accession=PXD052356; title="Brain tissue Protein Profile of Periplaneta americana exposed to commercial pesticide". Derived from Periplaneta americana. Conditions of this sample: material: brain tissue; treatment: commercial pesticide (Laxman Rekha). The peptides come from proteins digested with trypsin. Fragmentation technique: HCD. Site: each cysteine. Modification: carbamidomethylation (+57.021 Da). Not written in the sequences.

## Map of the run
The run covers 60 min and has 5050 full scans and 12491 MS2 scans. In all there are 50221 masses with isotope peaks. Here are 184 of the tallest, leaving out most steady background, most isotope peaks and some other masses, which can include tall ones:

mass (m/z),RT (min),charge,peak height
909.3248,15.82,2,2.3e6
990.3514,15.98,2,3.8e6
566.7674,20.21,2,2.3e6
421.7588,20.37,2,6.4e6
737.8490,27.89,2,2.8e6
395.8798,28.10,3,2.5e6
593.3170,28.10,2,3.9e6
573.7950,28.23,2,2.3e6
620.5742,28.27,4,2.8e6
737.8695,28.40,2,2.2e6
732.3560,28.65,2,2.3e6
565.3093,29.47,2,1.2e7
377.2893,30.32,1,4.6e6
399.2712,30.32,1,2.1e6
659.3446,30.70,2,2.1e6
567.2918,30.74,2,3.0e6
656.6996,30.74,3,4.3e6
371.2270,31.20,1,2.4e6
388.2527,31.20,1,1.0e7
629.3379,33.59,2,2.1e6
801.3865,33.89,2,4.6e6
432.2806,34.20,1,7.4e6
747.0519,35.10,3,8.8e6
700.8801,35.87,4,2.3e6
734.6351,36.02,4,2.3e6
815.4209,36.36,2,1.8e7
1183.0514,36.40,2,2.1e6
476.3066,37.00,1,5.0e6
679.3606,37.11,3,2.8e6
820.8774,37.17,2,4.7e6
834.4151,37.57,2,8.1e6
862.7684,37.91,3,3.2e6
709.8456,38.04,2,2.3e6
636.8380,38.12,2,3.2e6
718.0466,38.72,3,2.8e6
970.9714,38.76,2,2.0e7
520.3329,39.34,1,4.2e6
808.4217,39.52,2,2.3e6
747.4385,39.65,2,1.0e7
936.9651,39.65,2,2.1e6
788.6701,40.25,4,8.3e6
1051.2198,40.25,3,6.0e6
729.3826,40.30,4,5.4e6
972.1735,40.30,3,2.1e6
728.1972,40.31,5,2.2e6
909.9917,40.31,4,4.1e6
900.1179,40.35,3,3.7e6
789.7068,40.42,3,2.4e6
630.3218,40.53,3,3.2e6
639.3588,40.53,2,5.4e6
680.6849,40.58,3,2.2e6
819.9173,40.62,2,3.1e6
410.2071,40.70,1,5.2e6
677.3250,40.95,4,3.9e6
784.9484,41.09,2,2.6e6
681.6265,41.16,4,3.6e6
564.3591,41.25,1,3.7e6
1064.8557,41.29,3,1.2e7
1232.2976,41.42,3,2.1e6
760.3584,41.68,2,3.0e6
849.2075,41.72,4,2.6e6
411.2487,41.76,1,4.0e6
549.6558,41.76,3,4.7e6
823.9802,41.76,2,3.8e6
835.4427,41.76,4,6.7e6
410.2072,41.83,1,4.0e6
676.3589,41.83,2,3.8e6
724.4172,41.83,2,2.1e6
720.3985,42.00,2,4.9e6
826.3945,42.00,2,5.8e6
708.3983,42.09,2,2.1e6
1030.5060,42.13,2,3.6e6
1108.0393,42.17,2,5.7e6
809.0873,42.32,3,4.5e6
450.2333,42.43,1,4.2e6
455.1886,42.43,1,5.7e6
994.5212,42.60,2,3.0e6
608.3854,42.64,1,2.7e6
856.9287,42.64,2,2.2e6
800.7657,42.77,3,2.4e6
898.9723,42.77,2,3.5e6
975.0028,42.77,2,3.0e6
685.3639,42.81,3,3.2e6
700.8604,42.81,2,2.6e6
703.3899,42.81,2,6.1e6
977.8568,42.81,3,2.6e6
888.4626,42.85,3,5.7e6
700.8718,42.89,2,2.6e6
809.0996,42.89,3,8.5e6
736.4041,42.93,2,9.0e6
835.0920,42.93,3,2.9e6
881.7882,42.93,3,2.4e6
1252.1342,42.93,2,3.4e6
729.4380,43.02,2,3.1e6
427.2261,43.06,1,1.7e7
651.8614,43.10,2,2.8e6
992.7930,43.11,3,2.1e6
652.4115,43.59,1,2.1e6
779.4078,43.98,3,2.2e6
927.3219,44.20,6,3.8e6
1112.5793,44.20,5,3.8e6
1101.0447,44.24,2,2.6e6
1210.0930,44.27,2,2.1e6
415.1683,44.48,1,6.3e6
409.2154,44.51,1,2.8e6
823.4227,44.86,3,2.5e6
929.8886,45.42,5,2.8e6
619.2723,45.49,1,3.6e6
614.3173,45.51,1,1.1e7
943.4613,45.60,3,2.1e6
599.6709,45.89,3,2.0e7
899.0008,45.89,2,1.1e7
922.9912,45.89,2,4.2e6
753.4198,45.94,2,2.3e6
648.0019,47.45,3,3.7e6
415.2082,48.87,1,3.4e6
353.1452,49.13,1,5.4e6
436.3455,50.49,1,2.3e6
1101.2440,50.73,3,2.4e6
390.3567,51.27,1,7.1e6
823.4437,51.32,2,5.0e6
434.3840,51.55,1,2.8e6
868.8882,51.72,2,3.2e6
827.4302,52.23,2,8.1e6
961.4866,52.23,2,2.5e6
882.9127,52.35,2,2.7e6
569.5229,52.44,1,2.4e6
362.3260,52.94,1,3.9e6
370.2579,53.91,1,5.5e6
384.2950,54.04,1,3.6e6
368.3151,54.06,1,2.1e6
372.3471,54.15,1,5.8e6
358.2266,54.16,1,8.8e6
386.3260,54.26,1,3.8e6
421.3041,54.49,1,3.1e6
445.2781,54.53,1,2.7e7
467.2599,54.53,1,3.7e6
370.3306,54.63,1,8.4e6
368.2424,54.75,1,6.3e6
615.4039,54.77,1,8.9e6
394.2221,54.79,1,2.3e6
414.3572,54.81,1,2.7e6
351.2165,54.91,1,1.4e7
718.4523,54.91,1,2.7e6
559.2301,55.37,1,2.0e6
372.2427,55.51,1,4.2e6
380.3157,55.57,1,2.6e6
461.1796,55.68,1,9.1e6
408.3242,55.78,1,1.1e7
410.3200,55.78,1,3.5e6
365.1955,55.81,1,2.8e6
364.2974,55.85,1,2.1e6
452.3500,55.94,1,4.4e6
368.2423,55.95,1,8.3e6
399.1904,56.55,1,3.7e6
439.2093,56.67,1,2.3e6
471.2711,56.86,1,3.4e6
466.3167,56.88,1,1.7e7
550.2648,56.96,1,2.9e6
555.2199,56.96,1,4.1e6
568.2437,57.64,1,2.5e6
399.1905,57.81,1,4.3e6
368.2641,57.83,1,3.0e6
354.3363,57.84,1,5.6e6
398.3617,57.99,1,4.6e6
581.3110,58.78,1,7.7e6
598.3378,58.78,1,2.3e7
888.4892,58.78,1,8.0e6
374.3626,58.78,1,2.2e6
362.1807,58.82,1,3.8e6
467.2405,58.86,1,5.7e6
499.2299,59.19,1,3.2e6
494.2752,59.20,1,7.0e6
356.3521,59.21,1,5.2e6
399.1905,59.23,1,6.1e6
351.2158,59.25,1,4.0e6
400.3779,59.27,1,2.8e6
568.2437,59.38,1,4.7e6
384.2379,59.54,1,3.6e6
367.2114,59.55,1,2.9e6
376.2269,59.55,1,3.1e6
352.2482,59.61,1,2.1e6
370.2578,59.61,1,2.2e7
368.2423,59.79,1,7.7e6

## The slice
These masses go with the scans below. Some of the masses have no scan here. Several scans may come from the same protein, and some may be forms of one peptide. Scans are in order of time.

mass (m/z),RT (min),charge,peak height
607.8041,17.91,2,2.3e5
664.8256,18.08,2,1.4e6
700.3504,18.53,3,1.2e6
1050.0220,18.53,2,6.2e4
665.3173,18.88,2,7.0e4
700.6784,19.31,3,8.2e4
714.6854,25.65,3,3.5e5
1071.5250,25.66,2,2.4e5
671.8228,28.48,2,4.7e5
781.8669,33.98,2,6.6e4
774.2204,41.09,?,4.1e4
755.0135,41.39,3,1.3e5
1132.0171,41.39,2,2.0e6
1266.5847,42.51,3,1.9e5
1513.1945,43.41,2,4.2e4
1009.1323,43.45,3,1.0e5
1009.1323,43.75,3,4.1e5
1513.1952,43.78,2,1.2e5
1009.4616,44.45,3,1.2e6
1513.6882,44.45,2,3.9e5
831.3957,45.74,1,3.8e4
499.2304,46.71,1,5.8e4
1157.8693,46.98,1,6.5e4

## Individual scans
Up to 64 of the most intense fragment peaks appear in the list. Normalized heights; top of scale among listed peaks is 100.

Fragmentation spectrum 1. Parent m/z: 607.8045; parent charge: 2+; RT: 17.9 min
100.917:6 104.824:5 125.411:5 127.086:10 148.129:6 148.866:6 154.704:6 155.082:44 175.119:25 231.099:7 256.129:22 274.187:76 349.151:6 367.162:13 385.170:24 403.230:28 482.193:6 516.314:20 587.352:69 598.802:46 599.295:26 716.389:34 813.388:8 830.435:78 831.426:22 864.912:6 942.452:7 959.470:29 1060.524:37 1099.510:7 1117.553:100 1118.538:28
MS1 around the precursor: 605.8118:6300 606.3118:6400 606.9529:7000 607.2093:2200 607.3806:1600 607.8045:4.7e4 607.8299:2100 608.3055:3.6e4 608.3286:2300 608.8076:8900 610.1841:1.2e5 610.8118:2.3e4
Call: PGTENEAIEVR (0.99)
Peak annotations: 175.119 is y1, 274.187 is y2, 403.230 is y3, 516.314 is y4, 587.352 is y5, 716.389 is y6, 830.435 is y7, 959.470 is y8, 1060.524 is y9, 1117.553 is y10, 155.082 is b2, 256.129 is b3, 385.170 is b4, 942.452 is y8-NH3, 367.162 is b4-H2O, 482.193 is b5-NH3, 127.086 is a2, 598.802 is p-H2O++, 599.295 is p-NH3++, 231.099 is int TE

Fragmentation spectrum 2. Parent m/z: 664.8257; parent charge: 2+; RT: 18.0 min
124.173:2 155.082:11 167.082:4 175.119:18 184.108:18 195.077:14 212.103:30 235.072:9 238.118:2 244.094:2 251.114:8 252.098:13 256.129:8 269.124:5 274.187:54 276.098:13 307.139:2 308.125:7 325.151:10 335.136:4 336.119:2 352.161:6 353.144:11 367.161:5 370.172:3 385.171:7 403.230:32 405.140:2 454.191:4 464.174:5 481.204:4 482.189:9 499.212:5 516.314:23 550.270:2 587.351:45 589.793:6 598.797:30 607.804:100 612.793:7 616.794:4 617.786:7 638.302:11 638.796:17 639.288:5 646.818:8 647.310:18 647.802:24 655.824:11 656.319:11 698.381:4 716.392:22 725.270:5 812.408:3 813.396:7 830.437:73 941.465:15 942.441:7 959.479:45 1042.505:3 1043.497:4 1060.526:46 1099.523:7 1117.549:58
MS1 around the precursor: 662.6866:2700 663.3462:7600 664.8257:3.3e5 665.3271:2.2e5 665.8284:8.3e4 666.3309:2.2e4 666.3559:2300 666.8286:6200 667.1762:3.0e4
Compared with scan 1, this peptide measures about 114.04 Da heavier. Shared peaks include that scan's y3, y4, y5, y6, y7, y8, y9 and y10. Moved by the same mass: scan 1's b2 to 269.124 (b3 here), b3 to 370.172 (b4 here), b4 to 499.212 (b5 here).
Call: NPGTENEAIEVR (0.99)
Peak annotations: 175.119 is y1, 274.187 is y2, 403.230 is y3, 516.314 is y4, 587.351 is y5, 716.392 is y6, 830.437 is y7, 959.479 is y8, 1060.526 is y9, 1117.549 is y10, 607.804 is y11++, 212.103 is b2, 269.124 is b3, 370.172 is b4, 499.212 is b5, 698.381 is y6-H2O, 941.465 is y8-H2O, 1043.497 is y9-NH3, 550.270 is y10-H2O++, 598.797 is y11-H2O++, 195.077 is b2-NH3, 251.114 is b3-H2O, 252.098 is b3-NH3, 352.161 is b4-H2O, 353.144 is b4-NH3, 481.204 is b5-H2O, 482.189 is b5-NH3, 725.270 is b7-NH3, 184.108 is a2, 655.824 is p-H2O++, 656.319 is p-NH3++, 155.082 is int PG, 238.118 is int PGT-H2O, 244.094 is int EN, 256.129 is int PGT, 385.171 is int PGTE

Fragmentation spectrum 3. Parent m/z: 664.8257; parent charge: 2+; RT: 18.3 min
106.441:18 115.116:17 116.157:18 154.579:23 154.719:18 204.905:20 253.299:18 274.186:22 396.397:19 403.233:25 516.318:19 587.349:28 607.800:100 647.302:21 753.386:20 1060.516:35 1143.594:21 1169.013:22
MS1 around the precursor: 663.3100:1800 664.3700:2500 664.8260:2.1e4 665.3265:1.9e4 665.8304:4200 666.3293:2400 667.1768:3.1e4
Same precursor as scan 2 and at about the same time. The peaks in common include scan 2's y2, y3, y4, y5, y9 and y11++.
Call: NPGTENEAIEVR (0.99)
Peak annotations: 274.186 is y2, 403.233 is y3, 516.318 is y4, 587.349 is y5, 1060.516 is y9, 607.800 is y11++

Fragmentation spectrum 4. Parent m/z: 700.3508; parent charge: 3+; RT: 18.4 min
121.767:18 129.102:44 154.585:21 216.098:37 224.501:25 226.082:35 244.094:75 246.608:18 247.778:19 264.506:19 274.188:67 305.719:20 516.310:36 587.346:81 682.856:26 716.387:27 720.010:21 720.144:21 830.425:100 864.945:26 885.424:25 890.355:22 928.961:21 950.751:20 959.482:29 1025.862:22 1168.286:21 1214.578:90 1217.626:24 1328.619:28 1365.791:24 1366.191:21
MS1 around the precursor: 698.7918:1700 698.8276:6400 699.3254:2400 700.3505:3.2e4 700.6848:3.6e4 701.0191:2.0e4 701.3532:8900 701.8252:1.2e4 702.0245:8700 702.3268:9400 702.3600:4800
Relative to scan 2, this peptide measures about 770.39 Da heavier. Recurring here: scan 2's y2, y4, y5, y6, y7 and y8.
Call: NEQGTLKNPGTENEAIEVR (0.99)
Peak annotations: 274.188 is y2, 516.310 is y4, 587.346 is y5, 716.387 is y6, 830.425 is y7, 959.482 is y8, 1214.578 is y11, 1328.619 is y12, 244.094 is b2, 885.424 is b8, 226.082 is b2-H2O, 216.098 is a2

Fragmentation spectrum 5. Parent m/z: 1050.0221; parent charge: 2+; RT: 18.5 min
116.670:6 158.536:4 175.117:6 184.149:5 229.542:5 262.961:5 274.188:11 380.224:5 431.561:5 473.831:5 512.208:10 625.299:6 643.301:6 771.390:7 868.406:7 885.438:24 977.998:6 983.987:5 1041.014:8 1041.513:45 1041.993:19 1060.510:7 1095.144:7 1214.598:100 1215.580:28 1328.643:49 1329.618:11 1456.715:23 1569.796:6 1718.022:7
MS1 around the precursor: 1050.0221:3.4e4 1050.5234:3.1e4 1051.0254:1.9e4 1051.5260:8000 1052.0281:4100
Same neutral mass as scan 4, in a different charge state and at about the same time. The peaks in common include scan 4's b8, y2, y11 and y12.
Call: NEQGTLKNPGTENEAIEVR (0.90)
Peak annotations: 175.117 is y1, 274.188 is y2, 1060.510 is y9, 1214.598 is y11, 1328.643 is y12, 1456.715 is y13, 1569.796 is y14, 643.301 is b6, 771.390 is b7, 885.438 is b8, 983.987 is y18-H2O++, 512.208 is b5-H2O, 625.299 is b6-H2O, 868.406 is b8-NH3, 1041.014 is p-H2O++, 1041.513 is p-NH3++

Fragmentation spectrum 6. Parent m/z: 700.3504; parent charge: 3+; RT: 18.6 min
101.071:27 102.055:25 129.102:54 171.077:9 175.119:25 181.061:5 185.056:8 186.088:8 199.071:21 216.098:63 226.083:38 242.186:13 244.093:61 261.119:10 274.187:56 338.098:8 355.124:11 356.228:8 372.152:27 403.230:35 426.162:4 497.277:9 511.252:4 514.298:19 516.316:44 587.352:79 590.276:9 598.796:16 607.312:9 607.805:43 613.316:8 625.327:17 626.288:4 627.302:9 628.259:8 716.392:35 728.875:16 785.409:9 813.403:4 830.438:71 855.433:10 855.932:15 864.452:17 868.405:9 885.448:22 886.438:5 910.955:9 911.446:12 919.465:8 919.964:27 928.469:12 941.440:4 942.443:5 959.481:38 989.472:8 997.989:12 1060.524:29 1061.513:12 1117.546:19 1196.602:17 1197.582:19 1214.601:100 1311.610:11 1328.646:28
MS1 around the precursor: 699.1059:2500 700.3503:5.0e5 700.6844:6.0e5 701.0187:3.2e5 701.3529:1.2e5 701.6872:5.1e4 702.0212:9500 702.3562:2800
Same neutral mass as scan 5, at another charge and at about the same time. Shared peaks include that scan's b8, y1, y2, y9, y11 and y12.
Call: NEQGTLKNPGTENEAIEVR (0.99)
Peak annotations: 175.119 is y1, 274.187 is y2, 403.230 is y3, 516.316 is y4, 587.352 is y5, 716.392 is y6, 830.438 is y7, 959.481 is y8, 1060.524 is y9, 1117.546 is y10, 1214.601 is y11, 607.805 is y11++, 1328.646 is y12, 728.875 is y13++, 785.409 is y14++, 864.452 is y16++, 244.093 is b2, 372.152 is b3, 885.448 is b8, 1196.602 is y11-H2O, 1197.582 is y11-NH3, 598.796 is y11-H2O++, 1311.610 is y12-NH3, 855.932 is y16-NH3++, 919.964 is y17-NH3++, 226.083 is b2-H2O, 355.124 is b3-NH3, 511.252 is b10-H2O++, 216.098 is a2, 186.088 is int QG, 242.186 is int LK, 356.228 is int LKN, 628.259 is int PGTENE, 101.071 is immonium Q, 102.055 is immonium E

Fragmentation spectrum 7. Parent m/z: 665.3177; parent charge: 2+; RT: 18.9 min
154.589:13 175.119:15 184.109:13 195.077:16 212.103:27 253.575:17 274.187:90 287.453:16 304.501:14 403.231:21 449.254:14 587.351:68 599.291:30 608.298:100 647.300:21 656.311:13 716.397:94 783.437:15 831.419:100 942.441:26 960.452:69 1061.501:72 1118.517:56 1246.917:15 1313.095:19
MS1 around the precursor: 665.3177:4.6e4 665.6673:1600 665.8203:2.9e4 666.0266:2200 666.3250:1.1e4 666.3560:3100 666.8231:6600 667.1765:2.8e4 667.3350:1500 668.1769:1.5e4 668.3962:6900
Relative to scan 2, this peptide measures about 0.98 Da heavier. Recurring here: that scan's b2, y1, y2, y3, y5 and y6. Moved by the same mass, divided by the ion's charge: scan 2's y7 to 831.419, y8 to 960.452, y9 to 1061.501, y10 to 1118.517, y11++ to 608.298.
Call: NPGTEN[Deamidated]EAIEVR (0.99)
Peak annotations: 175.119 is y1, 274.187 is y2, 403.231 is y3, 587.351 is y5, 716.397 is y6, 831.419 is y7, 960.452 is y8, 1061.501 is y9, 1118.517 is y10, 608.298 is y11++, 212.103 is b2, 942.441 is y8-H2O, 599.291 is y11-H2O++, 195.077 is b2-NH3, 184.109 is a2, 656.311 is p-H2O++

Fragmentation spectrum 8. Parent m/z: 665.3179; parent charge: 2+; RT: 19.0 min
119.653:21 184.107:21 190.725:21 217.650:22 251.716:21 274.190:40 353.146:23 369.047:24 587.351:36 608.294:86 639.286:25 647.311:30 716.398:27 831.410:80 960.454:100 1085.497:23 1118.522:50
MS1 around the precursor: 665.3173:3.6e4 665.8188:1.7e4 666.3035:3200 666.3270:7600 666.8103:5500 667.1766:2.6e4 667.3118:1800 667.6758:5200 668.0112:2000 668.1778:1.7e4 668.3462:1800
Same precursor as scan 7 and at about the same time. The peaks in common include scan 7's y2, y5, y6, y7, y8, y10 and y11++.
Call: NPGTEN[Deamidated]EAIEVR (0.99)
Peak annotations: 274.190 is y2, 587.351 is y5, 716.398 is y6, 831.410 is y7, 960.454 is y8, 1118.522 is y10, 608.294 is y11++, 353.146 is b4-NH3, 184.107 is a2

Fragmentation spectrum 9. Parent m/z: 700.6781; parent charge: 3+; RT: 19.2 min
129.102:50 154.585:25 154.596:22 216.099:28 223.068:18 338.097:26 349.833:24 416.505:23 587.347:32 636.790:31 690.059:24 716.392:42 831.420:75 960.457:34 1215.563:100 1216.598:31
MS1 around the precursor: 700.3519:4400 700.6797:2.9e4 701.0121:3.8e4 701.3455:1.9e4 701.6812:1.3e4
Against scan 4, this peptide measures about 0.98 Da heavier. The peaks in common include scan 4's y5 and y6. Moved by the same mass: scan 4's y7 to 831.420, y8 to 960.457, y11 to 1215.563.
Call: NEQGTLKNPGTEN[Deamidated]EAIEVR (0.90)
Peak annotations: 587.347 is y5, 716.392 is y6, 831.420 is y7, 960.457 is y8, 1215.563 is y11, 216.099 is a2

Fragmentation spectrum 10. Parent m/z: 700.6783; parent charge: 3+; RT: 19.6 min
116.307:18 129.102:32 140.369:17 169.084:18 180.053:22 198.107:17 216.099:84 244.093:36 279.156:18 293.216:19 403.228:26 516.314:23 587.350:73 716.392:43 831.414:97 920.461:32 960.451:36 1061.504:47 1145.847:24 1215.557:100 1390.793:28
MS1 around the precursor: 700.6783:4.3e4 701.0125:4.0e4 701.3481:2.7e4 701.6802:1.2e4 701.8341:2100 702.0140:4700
The same precursor as scan 9 and at about the same time. Recurring here: scan 9's y5, y6, y7 and y8.
Call: NEQGTLKNPGTEN[Deamidated]EAIEVR (0.90)
Peak annotations: 403.228 is y3, 516.314 is y4, 587.350 is y5, 716.392 is y6, 831.414 is y7, 960.451 is y8, 1061.504 is y9, 244.093 is b2, 920.461 is y17-NH3++, 216.099 is a2

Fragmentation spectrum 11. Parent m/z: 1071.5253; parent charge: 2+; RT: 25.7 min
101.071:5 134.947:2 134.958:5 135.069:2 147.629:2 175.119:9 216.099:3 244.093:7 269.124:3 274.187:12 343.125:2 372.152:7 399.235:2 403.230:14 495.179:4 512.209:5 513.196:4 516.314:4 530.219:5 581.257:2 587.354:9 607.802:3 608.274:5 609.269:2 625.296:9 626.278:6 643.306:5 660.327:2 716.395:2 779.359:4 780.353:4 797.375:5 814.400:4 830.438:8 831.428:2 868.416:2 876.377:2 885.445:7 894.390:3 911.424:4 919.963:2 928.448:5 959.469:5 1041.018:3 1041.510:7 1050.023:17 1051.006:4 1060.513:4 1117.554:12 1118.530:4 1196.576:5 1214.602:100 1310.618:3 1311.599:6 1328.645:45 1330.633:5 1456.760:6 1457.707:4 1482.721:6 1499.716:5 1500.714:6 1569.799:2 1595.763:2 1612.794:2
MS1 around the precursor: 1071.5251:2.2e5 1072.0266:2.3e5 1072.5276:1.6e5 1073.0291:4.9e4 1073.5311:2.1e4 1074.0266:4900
Relative to scan 4, the neutral mass is about 43.01 Da heavier. Shared peaks include that scan's b2, y2, y4, y5, y6, y7, y11 and y12. Moved by the same mass: that scan's b8 to 928.448.
Call: NEQGTLK[Carbamyl]NPGTENEAIEVR (0.90)
Peak annotations: 175.119 is y1, 274.187 is y2, 403.230 is y3, 516.314 is y4, 587.354 is y5, 716.395 is y6, 830.438 is y7, 1117.554 is y10, 1214.602 is y11, 607.802 is y11++, 1328.645 is y12, 244.093 is b2, 372.152 is b3, 530.219 is b5, 643.306 is b6, 814.400 is b7, 928.448 is b8, 1482.721 is y13-NH3, 512.209 is b5-H2O, 513.196 is b5-NH3, 625.296 is b6-H2O, 626.278 is b6-NH3, 797.375 is b7-NH3, 911.424 is b8-NH3, 216.099 is a2, 269.124 is int NPG, 399.235 is int LK[Carbamyl]N, 101.071 is immonium Q

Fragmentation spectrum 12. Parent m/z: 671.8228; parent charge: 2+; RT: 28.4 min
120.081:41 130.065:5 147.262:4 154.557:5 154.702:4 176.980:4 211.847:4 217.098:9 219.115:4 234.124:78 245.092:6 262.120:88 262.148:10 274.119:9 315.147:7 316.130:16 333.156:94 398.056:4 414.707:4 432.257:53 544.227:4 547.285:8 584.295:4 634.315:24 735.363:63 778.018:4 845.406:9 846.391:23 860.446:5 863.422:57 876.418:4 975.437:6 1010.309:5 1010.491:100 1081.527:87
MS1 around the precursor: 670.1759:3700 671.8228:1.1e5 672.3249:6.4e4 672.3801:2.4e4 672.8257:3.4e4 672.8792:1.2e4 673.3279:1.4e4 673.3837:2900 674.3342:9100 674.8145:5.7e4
Call: NFAFQTSDGISR (0.99)
Peak annotations: 262.148 is y2, 432.257 is y4, 547.285 is y5, 634.315 is y6, 735.363 is y7, 863.422 is y8, 1010.491 is y9, 1081.527 is y10, 262.120 is b2, 333.156 is b3, 845.406 is y8-H2O, 846.391 is y8-NH3, 245.092 is b2-NH3, 315.147 is b3-H2O, 316.130 is b3-NH3, 234.124 is a2, 219.115 is int FA, 120.081 is immonium F

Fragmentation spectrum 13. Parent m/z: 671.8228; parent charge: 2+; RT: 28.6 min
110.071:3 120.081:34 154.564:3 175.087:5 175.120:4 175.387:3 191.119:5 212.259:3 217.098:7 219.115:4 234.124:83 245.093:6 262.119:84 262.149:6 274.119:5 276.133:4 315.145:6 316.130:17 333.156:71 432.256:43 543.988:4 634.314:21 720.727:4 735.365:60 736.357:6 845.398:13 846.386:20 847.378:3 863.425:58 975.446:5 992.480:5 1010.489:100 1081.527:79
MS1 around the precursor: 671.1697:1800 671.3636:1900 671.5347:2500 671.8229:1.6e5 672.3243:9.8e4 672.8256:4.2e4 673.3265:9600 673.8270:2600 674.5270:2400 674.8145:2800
Same precursor as scan 12 and at about the same time. The peaks in common include scan 12's b3, y2, y4, y6, y7, y8, y9 and y10.
Call: NFAFQTSDGISR (0.99)
Peak annotations: 175.120 is y1, 262.149 is y2, 432.256 is y4, 634.314 is y6, 735.365 is y7, 863.425 is y8, 1010.489 is y9, 1081.527 is y10, 262.119 is b2, 333.156 is b3, 992.480 is y9-H2O, 245.093 is b2-NH3, 315.145 is b3-H2O, 316.130 is b3-NH3, 234.124 is a2, 191.119 is int FA-CO, 219.115 is int FA, 276.133 is int FQ, 120.081 is immonium F

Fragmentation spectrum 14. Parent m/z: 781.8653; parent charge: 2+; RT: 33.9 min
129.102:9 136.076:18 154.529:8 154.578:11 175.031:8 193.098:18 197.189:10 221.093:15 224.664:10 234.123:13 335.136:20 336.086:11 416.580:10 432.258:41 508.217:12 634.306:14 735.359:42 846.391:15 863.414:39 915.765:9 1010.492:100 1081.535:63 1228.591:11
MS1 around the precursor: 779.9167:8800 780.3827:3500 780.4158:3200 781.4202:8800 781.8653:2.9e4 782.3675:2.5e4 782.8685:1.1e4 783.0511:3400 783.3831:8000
Against scan 12, the neutral mass is about 220.09 Da heavier. Shared peaks include that scan's y4, y6, y7, y8, y9 and y10.
Call: GYNFAFQTSDGISR (0.99)
Peak annotations: 432.258 is y4, 634.306 is y6, 735.359 is y7, 863.414 is y8, 1010.492 is y9, 1081.535 is y10, 1228.591 is y11, 221.093 is b2, 335.136 is b3, 846.391 is y8-NH3, 193.098 is a2, 136.076 is immonium Y

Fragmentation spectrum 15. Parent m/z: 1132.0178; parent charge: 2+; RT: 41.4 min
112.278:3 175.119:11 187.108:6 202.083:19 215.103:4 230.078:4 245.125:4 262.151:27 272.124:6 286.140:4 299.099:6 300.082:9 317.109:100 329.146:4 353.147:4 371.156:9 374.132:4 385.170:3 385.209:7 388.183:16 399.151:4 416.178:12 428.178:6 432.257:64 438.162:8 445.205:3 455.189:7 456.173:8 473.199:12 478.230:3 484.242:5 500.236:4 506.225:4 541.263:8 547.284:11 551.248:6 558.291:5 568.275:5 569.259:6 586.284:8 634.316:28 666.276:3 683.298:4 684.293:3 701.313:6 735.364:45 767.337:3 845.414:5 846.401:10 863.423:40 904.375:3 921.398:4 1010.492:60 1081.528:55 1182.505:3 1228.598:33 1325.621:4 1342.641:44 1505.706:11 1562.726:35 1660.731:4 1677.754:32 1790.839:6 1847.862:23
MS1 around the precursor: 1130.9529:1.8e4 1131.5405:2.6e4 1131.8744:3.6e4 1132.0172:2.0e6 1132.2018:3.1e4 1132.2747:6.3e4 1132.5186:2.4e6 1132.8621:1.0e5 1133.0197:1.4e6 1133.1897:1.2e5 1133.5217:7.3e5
Compared with scan 14, the neutral mass is about 700.30 Da heavier. The peaks in common include scan 14's y4, y6, y7, y8, y9, y10 and y11. Shifted by that mass: that scan's b2 to 921.398 (b9 here).
Call: SNDVGLDGYNFAFQTSDGISR (0.99)
Peak annotations: 175.119 is y1, 262.151 is y2, 432.257 is y4, 547.284 is y5, 634.316 is y6, 735.364 is y7, 863.423 is y8, 1010.492 is y9, 1081.528 is y10, 541.263 is y10++, 1228.598 is y11, 1342.641 is y12, 1505.706 is y13, 1562.726 is y14, 1677.754 is y15, 1790.839 is y16, 1847.862 is y17, 202.083 is b2, 317.109 is b3, 416.178 is b4, 473.199 is b5, 586.284 is b6, 701.313 is b7, 921.398 is b9, 1182.505 is b11, 245.125 is y2-NH3, 845.414 is y8-H2O, 846.401 is y8-NH3, 1325.621 is y12-NH3, 1660.731 is y15-NH3, 299.099 is b3-H2O, 300.082 is b3-NH3, 399.151 is b4-NH3, 455.189 is b5-H2O, 456.173 is b5-NH3, 568.275 is b6-H2O, 569.259 is b6-NH3, 683.298 is b7-H2O, 904.375 is b9-NH3, 388.183 is a4, 445.205 is a5, 558.291 is a6, 187.108 is int DV-CO, 215.103 is int DV, 230.078 is int ND, 272.124 is int DVG, 286.140 is int GLD, 329.146 is int NDV, 385.209 is int DVGL

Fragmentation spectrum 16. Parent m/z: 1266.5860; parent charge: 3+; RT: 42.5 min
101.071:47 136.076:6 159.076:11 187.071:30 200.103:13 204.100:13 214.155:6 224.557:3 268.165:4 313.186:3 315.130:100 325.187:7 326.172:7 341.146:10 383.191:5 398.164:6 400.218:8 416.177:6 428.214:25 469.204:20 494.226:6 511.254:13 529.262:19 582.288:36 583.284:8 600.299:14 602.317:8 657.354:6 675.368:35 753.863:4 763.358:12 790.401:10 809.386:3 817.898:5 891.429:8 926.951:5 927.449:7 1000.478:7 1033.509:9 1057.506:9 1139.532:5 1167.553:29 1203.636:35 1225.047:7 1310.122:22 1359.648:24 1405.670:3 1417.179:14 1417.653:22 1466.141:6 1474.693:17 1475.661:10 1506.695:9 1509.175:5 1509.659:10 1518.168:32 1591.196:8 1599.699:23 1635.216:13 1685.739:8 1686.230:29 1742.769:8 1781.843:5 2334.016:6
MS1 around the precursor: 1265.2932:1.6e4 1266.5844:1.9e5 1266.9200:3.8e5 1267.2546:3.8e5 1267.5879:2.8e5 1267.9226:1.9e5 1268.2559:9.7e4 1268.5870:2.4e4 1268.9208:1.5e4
Call: DAQITAYSN[Deamidated]DVGLDGYNFAFQTSDGISRN[Deamidated]EQGTLK (0.90)
Peak annotations: 675.368 is y6, 790.401 is y7, 1033.509 is y9, 1203.636 is y11, 602.317 is y11++, 1405.670 is y13, 753.863 is y14++, 817.898 is y15++, 1781.843 is y16, 891.429 is y16++, 926.951 is y17++, 1000.478 is y18++, 1057.506 is y19++, 1167.553 is y21++, 1225.047 is y22++, 1310.122 is y24++, 1359.648 is y25++, 1417.179 is y26++, 1474.693 is y27++, 1518.168 is y28++, 1599.699 is y29++, 1635.216 is y30++, 1685.739 is y31++, 187.071 is b2, 315.130 is b3, 428.214 is b4, 529.262 is b5, 600.299 is b6, 763.358 is b7, 657.354 is y6-H2O, 809.386 is y15-NH3++, 1466.141 is y27-NH3++, 1509.175 is y28-H2O++, 1509.659 is y28-NH3++, 1591.196 is y29-NH3++, 511.254 is b5-H2O, 582.288 is b6-H2O, 583.284 is b6-NH3, 159.076 is a2, 400.218 is a4, 200.103 is int AQ, 313.186 is int AQI, 416.177 is int EQGT, 101.071 is immonium Q, 136.076 is immonium Y, 927.449 is y17++ isotope, 1686.230 is y31++ isotope

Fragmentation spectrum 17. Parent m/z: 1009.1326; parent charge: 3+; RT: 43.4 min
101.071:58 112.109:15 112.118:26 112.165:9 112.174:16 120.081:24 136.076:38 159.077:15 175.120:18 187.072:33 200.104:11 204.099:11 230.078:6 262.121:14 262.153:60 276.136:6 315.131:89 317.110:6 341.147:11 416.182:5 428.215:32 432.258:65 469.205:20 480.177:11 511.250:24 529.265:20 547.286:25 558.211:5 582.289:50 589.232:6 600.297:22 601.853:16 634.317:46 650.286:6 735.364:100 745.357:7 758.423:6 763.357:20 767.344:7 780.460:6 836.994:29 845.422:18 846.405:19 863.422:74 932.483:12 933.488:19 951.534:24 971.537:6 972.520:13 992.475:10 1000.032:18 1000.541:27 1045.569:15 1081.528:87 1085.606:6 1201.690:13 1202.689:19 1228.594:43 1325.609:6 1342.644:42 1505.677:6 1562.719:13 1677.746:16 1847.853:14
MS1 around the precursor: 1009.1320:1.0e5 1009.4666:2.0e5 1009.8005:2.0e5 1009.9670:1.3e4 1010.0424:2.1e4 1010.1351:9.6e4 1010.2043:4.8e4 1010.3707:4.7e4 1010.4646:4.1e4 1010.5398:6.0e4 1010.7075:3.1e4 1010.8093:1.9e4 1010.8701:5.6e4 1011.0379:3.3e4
Against scan 15, this peptide measures about 762.35 Da heavier. Recurring here: scan 15's y8, y10, y11, y12, y13, y14, y15 and y17.
Call: DAQITAYSNDVGLDGYNFAFQTSDGISR (0.99)
Peak annotations: 175.120 is y1, 262.153 is y2, 432.258 is y4, 547.286 is y5, 634.317 is y6, 735.364 is y7, 863.422 is y8, 1081.528 is y10, 1228.594 is y11, 1342.644 is y12, 1505.677 is y13, 1562.719 is y14, 1677.746 is y15, 1847.853 is y17, 187.072 is b2, 315.131 is b3, 428.215 is b4, 529.265 is b5, 600.297 is b6, 763.357 is b7, 845.422 is y8-H2O, 846.405 is y8-NH3, 992.475 is y9-H2O, 1325.609 is y12-NH3, 511.250 is b5-H2O, 582.289 is b6-H2O, 745.357 is b7-H2O, 159.077 is a2, 200.104 is int AQ, 230.078 is int ND, 262.121 is int NF, 276.136 is int FQ, 317.110 is int SND, 480.177 is int YSND, 101.071 is immonium Q, 120.081 is immonium F, 136.076 is immonium Y

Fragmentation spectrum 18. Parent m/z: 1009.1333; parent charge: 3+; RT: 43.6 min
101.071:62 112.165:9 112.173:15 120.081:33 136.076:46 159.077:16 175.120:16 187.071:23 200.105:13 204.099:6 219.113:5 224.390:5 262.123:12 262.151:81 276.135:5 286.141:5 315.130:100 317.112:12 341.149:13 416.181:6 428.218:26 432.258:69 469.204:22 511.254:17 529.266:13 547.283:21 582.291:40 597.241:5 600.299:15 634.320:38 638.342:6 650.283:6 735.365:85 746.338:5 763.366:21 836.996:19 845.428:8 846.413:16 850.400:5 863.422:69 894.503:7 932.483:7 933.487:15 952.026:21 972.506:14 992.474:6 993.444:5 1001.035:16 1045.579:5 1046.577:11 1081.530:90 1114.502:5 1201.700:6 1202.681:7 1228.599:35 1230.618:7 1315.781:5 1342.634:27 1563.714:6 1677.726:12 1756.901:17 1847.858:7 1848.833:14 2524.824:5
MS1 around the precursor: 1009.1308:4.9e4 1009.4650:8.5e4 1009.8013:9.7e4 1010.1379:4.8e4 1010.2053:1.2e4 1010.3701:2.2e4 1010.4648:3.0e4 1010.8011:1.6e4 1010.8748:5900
The same precursor as scan 17 and at about the same time. The peaks in common include that scan's y6, y7, y8, y10, y11, y12, y15 and y17.
Call: DAQITAYSNDVGLDGYNFAFQTSDGISR (0.99)
Peak annotations: 175.120 is y1, 262.151 is y2, 432.258 is y4, 547.283 is y5, 634.320 is y6, 735.365 is y7, 863.422 is y8, 1081.530 is y10, 1228.599 is y11, 1342.634 is y12, 1677.726 is y15, 1847.858 is y17, 187.071 is b2, 315.130 is b3, 428.218 is b4, 529.266 is b5, 600.299 is b6, 763.366 is b7, 850.400 is b8, 845.428 is y8-H2O, 992.474 is y9-H2O, 511.254 is b5-H2O, 582.291 is b6-H2O, 746.338 is b7-NH3, 159.077 is a2, 200.105 is int AQ, 219.113 is int FA, 276.135 is int FQ, 286.141 is int GLD, 317.112 is int SND, 416.181 is int SNDV, 101.071 is immonium Q, 120.081 is immonium F, 136.076 is immonium Y

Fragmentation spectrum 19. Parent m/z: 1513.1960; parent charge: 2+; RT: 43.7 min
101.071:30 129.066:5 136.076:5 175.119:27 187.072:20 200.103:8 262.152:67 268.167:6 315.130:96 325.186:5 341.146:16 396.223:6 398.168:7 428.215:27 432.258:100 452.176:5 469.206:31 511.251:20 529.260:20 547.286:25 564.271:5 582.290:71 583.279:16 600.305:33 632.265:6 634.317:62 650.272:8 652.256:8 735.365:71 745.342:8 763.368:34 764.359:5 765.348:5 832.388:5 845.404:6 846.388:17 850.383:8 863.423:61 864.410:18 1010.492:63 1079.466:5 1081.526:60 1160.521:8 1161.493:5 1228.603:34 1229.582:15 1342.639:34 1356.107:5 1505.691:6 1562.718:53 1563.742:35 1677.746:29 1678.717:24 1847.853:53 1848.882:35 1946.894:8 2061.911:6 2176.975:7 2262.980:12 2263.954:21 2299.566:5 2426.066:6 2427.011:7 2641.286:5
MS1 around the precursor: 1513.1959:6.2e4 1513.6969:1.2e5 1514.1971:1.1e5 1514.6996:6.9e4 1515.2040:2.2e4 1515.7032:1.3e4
The same neutral mass as scan 18, in a different charge state and at about the same time. Recurring here: scan 18's y6, y7, y8, y10, y11, y12, y15 and y17.
Call: DAQITAYSNDVGLDGYNFAFQTSDGISR (0.99)
Peak annotations: 175.119 is y1, 262.152 is y2, 432.258 is y4, 547.286 is y5, 634.317 is y6, 735.365 is y7, 863.423 is y8, 1010.492 is y9, 1081.526 is y10, 1228.603 is y11, 1342.639 is y12, 1505.691 is y13, 1562.718 is y14, 1677.746 is y15, 1847.853 is y17, 1946.894 is y18, 2061.911 is y19, 2426.066 is y22, 1356.107 is y25++, 187.072 is b2, 315.130 is b3, 428.215 is b4, 529.260 is b5, 600.305 is b6, 763.368 is b7, 850.383 is b8, 1079.466 is b10, 845.404 is y8-H2O, 846.388 is y8-NH3, 511.251 is b5-H2O, 582.290 is b6-H2O, 583.279 is b6-NH3, 745.342 is b7-H2O, 832.388 is b8-H2O, 1160.521 is b11-H2O, 1161.493 is b11-NH3, 200.103 is int AQ, 101.071 is immonium Q, 136.076 is immonium Y

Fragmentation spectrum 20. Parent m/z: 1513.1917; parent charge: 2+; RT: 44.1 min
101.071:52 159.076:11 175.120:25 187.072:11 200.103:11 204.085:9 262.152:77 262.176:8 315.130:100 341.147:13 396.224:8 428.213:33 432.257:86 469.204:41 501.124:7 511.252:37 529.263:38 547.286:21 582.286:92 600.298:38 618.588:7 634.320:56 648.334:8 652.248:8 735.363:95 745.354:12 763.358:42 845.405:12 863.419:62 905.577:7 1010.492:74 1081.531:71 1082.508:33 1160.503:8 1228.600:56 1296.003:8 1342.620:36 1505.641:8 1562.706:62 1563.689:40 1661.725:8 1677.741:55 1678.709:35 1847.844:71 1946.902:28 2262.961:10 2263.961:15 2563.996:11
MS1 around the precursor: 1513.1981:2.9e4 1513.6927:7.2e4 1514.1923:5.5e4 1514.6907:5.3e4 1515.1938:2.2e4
The same neutral mass as scan 17, at another charge. Recurring here: that scan's y7, y8, y10, y11, y12, y14, y15 and y17.
Call: DAQITAYSNDVGLDGYNFAFQTSDGISR (0.99)
Peak annotations: 175.120 is y1, 262.152 is y2, 432.257 is y4, 547.286 is y5, 634.320 is y6, 735.363 is y7, 863.419 is y8, 1010.492 is y9, 1081.531 is y10, 1228.600 is y11, 1342.620 is y12, 1562.706 is y14, 1677.741 is y15, 1847.844 is y17, 1946.902 is y18, 187.072 is b2, 315.130 is b3, 428.213 is b4, 529.263 is b5, 600.298 is b6, 763.358 is b7, 845.405 is y8-H2O, 511.252 is b5-H2O, 582.286 is b6-H2O, 745.354 is b7-H2O, 1160.503 is b11-H2O, 159.076 is a2, 200.103 is int AQ, 101.071 is immonium Q

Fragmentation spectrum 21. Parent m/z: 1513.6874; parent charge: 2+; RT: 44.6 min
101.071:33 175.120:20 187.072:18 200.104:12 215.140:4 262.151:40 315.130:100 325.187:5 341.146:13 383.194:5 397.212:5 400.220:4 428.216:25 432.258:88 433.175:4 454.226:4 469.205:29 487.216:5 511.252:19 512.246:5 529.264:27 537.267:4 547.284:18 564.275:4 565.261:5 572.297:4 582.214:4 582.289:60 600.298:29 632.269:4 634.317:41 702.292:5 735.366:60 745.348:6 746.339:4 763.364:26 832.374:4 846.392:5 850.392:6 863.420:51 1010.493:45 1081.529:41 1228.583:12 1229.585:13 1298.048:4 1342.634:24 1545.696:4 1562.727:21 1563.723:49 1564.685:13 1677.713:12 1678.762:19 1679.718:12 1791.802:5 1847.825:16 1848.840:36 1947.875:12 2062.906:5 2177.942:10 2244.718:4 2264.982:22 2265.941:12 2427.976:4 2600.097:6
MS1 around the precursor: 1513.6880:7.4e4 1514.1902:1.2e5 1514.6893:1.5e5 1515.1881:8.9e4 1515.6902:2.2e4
Call: unknown

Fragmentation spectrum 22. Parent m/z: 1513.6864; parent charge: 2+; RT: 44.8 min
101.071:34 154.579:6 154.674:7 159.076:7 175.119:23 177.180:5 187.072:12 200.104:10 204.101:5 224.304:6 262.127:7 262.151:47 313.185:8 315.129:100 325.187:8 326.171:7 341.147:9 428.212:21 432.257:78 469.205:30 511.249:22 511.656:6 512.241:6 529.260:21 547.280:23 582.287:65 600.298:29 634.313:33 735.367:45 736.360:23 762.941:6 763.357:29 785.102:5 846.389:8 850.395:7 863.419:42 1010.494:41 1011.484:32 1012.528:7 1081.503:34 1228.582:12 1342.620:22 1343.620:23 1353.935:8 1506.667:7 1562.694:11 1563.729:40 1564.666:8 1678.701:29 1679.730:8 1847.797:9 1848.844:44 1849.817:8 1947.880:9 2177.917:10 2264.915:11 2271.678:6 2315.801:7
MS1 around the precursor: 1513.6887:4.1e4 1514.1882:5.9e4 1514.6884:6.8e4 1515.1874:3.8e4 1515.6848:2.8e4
Relative to scan 18, the neutral mass is about 0.98 Da heavier. Recurring here: scan 18's y1, y2, y4, y5, y6, y7, y8 and y11. Moved by the same mass: scan 18's y12 to 1343.620, y15 to 1678.701, y17 to 1848.844.
Call: DAQITAYSNDVGLDGYN[Deamidated]FAFQTSDGISR (0.98)
Peak annotations: 175.119 is y1, 262.151 is y2, 432.257 is y4, 547.280 is y5, 634.313 is y6, 735.367 is y7, 863.419 is y8, 1010.494 is y9, 1228.582 is y11, 1343.620 is y12, 1506.667 is y13, 1563.729 is y14, 1678.701 is y15, 1848.844 is y17, 1947.880 is y18, 187.072 is b2, 315.129 is b3, 428.212 is b4, 529.260 is b5, 600.298 is b6, 763.357 is b7, 850.395 is b8, 846.389 is y8-NH3, 511.249 is b5-H2O, 512.241 is b5-NH3, 582.287 is b6-H2O, 159.076 is a2, 200.104 is int AQ, 313.185 is int AQI, 101.071 is immonium Q

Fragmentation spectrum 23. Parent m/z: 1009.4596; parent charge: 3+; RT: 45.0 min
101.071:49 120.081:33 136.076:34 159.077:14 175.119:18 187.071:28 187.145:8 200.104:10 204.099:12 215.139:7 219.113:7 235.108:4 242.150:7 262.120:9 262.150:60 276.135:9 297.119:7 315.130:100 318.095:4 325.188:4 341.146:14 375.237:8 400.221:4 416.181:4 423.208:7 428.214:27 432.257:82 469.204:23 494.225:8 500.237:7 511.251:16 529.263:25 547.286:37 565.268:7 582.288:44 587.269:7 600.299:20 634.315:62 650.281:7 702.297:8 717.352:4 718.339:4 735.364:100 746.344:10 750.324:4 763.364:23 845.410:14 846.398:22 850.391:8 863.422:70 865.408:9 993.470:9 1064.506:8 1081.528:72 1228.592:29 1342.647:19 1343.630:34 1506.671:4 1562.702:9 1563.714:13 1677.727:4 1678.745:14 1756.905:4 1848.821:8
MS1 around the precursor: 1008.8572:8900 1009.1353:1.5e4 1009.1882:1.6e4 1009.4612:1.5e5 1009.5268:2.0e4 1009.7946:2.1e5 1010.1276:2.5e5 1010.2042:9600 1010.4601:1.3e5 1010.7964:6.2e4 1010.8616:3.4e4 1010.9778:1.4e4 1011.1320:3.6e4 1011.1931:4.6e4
The same neutral mass as scan 22, at another charge and at about the same time. The peaks in common include scan 22's y6, y7, y8, y11, y12, y13, y14 and y17.
Call: DAQITAYSNDVGLDGYN[Deamidated]FAFQTSDGISR (0.95)
Peak annotations: 175.119 is y1, 262.150 is y2, 375.237 is y3, 432.257 is y4, 547.286 is y5, 634.315 is y6, 735.364 is y7, 863.422 is y8, 1081.528 is y10, 1228.592 is y11, 1343.630 is y12, 1506.671 is y13, 1563.714 is y14, 1678.745 is y15, 1848.821 is y17, 187.071 is b2, 315.130 is b3, 428.214 is b4, 529.263 is b5, 600.299 is b6, 763.364 is b7, 850.391 is b8, 717.352 is y7-H2O, 718.339 is y7-NH3, 845.410 is y8-H2O, 846.398 is y8-NH3, 423.208 is y8-H2O++, 993.470 is y9-NH3, 1064.506 is y10-NH3, 297.119 is b3-H2O, 511.251 is b5-H2O, 582.288 is b6-H2O, 746.344 is b7-NH3, 159.077 is a2, 400.221 is a4, 187.145 is int IT-CO, 200.104 is int AQ, 215.139 is int IT, 219.113 is int FA, 235.108 is int AY, 242.150 is int QI, 276.135 is int FQ, 416.181 is int SNDV, 101.071 is immonium Q, 120.081 is immonium F, 136.076 is immonium Y

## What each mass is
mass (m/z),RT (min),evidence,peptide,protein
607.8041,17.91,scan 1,PGTENEAIEVR,Uncharacterized protein (A0ABQ8TUP0)
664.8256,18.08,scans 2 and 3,NPGTENEAIEVR,Uncharacterized protein (A0ABQ8TUP0)
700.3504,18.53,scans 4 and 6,NEQGTLKNPGTENEAIEVR,Uncharacterized protein (A0ABQ8TUP0)
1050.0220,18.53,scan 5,NEQGTLKNPGTENEAIEVR,Uncharacterized protein (A0ABQ8TUP0)
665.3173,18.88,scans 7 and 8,NPGTEN[Deamidated]EAIEVR,Uncharacterized protein (A0ABQ8TUP0)
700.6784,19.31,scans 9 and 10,NEQGTLKNPGTEN[Deamidated]EAIEVR,Uncharacterized protein (A0ABQ8TUP0)
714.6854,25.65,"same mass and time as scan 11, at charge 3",NEQGTLK[Carbamyl]NPGTENEAIEVR,Uncharacterized protein (A0ABQ8TUP0)
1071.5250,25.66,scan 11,NEQGTLK[Carbamyl]NPGTENEAIEVR,Uncharacterized protein (A0ABQ8TUP0)
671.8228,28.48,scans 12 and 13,NFAFQTSDGISR,Uncharacterized protein (A0ABQ8TUP0)
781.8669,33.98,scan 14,GYNFAFQTSDGISR,Uncharacterized protein (A0ABQ8TUP0)
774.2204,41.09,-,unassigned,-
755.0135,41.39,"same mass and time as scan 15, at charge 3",SNDVGLDGYNFAFQTSDGISR,Uncharacterized protein (A0ABQ8TUP0)
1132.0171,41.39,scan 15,SNDVGLDGYNFAFQTSDGISR,Uncharacterized protein (A0ABQ8TUP0)
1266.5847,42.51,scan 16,DAQITAYSN[Deamidated]DVGLDGYNFAFQTSDGISRN[Deamidated]EQGTLK,Uncharacterized protein (A0ABQ8TUP0)
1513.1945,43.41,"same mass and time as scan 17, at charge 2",DAQITAYSNDVGLDGYNFAFQTSDGISR,Uncharacterized protein (A0ABQ8TUP0)
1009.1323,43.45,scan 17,DAQITAYSNDVGLDGYNFAFQTSDGISR,Uncharacterized protein (A0ABQ8TUP0)
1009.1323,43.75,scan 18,DAQITAYSNDVGLDGYNFAFQTSDGISR,Uncharacterized protein (A0ABQ8TUP0)
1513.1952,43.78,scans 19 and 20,DAQITAYSNDVGLDGYNFAFQTSDGISR,Uncharacterized protein (A0ABQ8TUP0)
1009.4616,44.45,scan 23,DAQITAYSNDVGLDGYN[Deamidated]FAFQTSDGISR,Uncharacterized protein (A0ABQ8TUP0)
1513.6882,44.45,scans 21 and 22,DAQITAYSNDVGLDGYN[Deamidated]FAFQTSDGISR,Uncharacterized protein (A0ABQ8TUP0)
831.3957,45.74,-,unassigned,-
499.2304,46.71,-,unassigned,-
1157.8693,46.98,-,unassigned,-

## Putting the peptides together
- Scans 1, 2, 3, 4, 5, 6, 7, 8, 9, 10, 11, 12, 13, 14, 15, 16, 17, 18, 19, 20, 22 and 23: 8 peptides of Uncharacterized protein (ANN_00955, A0ABQ8TUP0). These scans cover residues 32-78 of its 110 residues.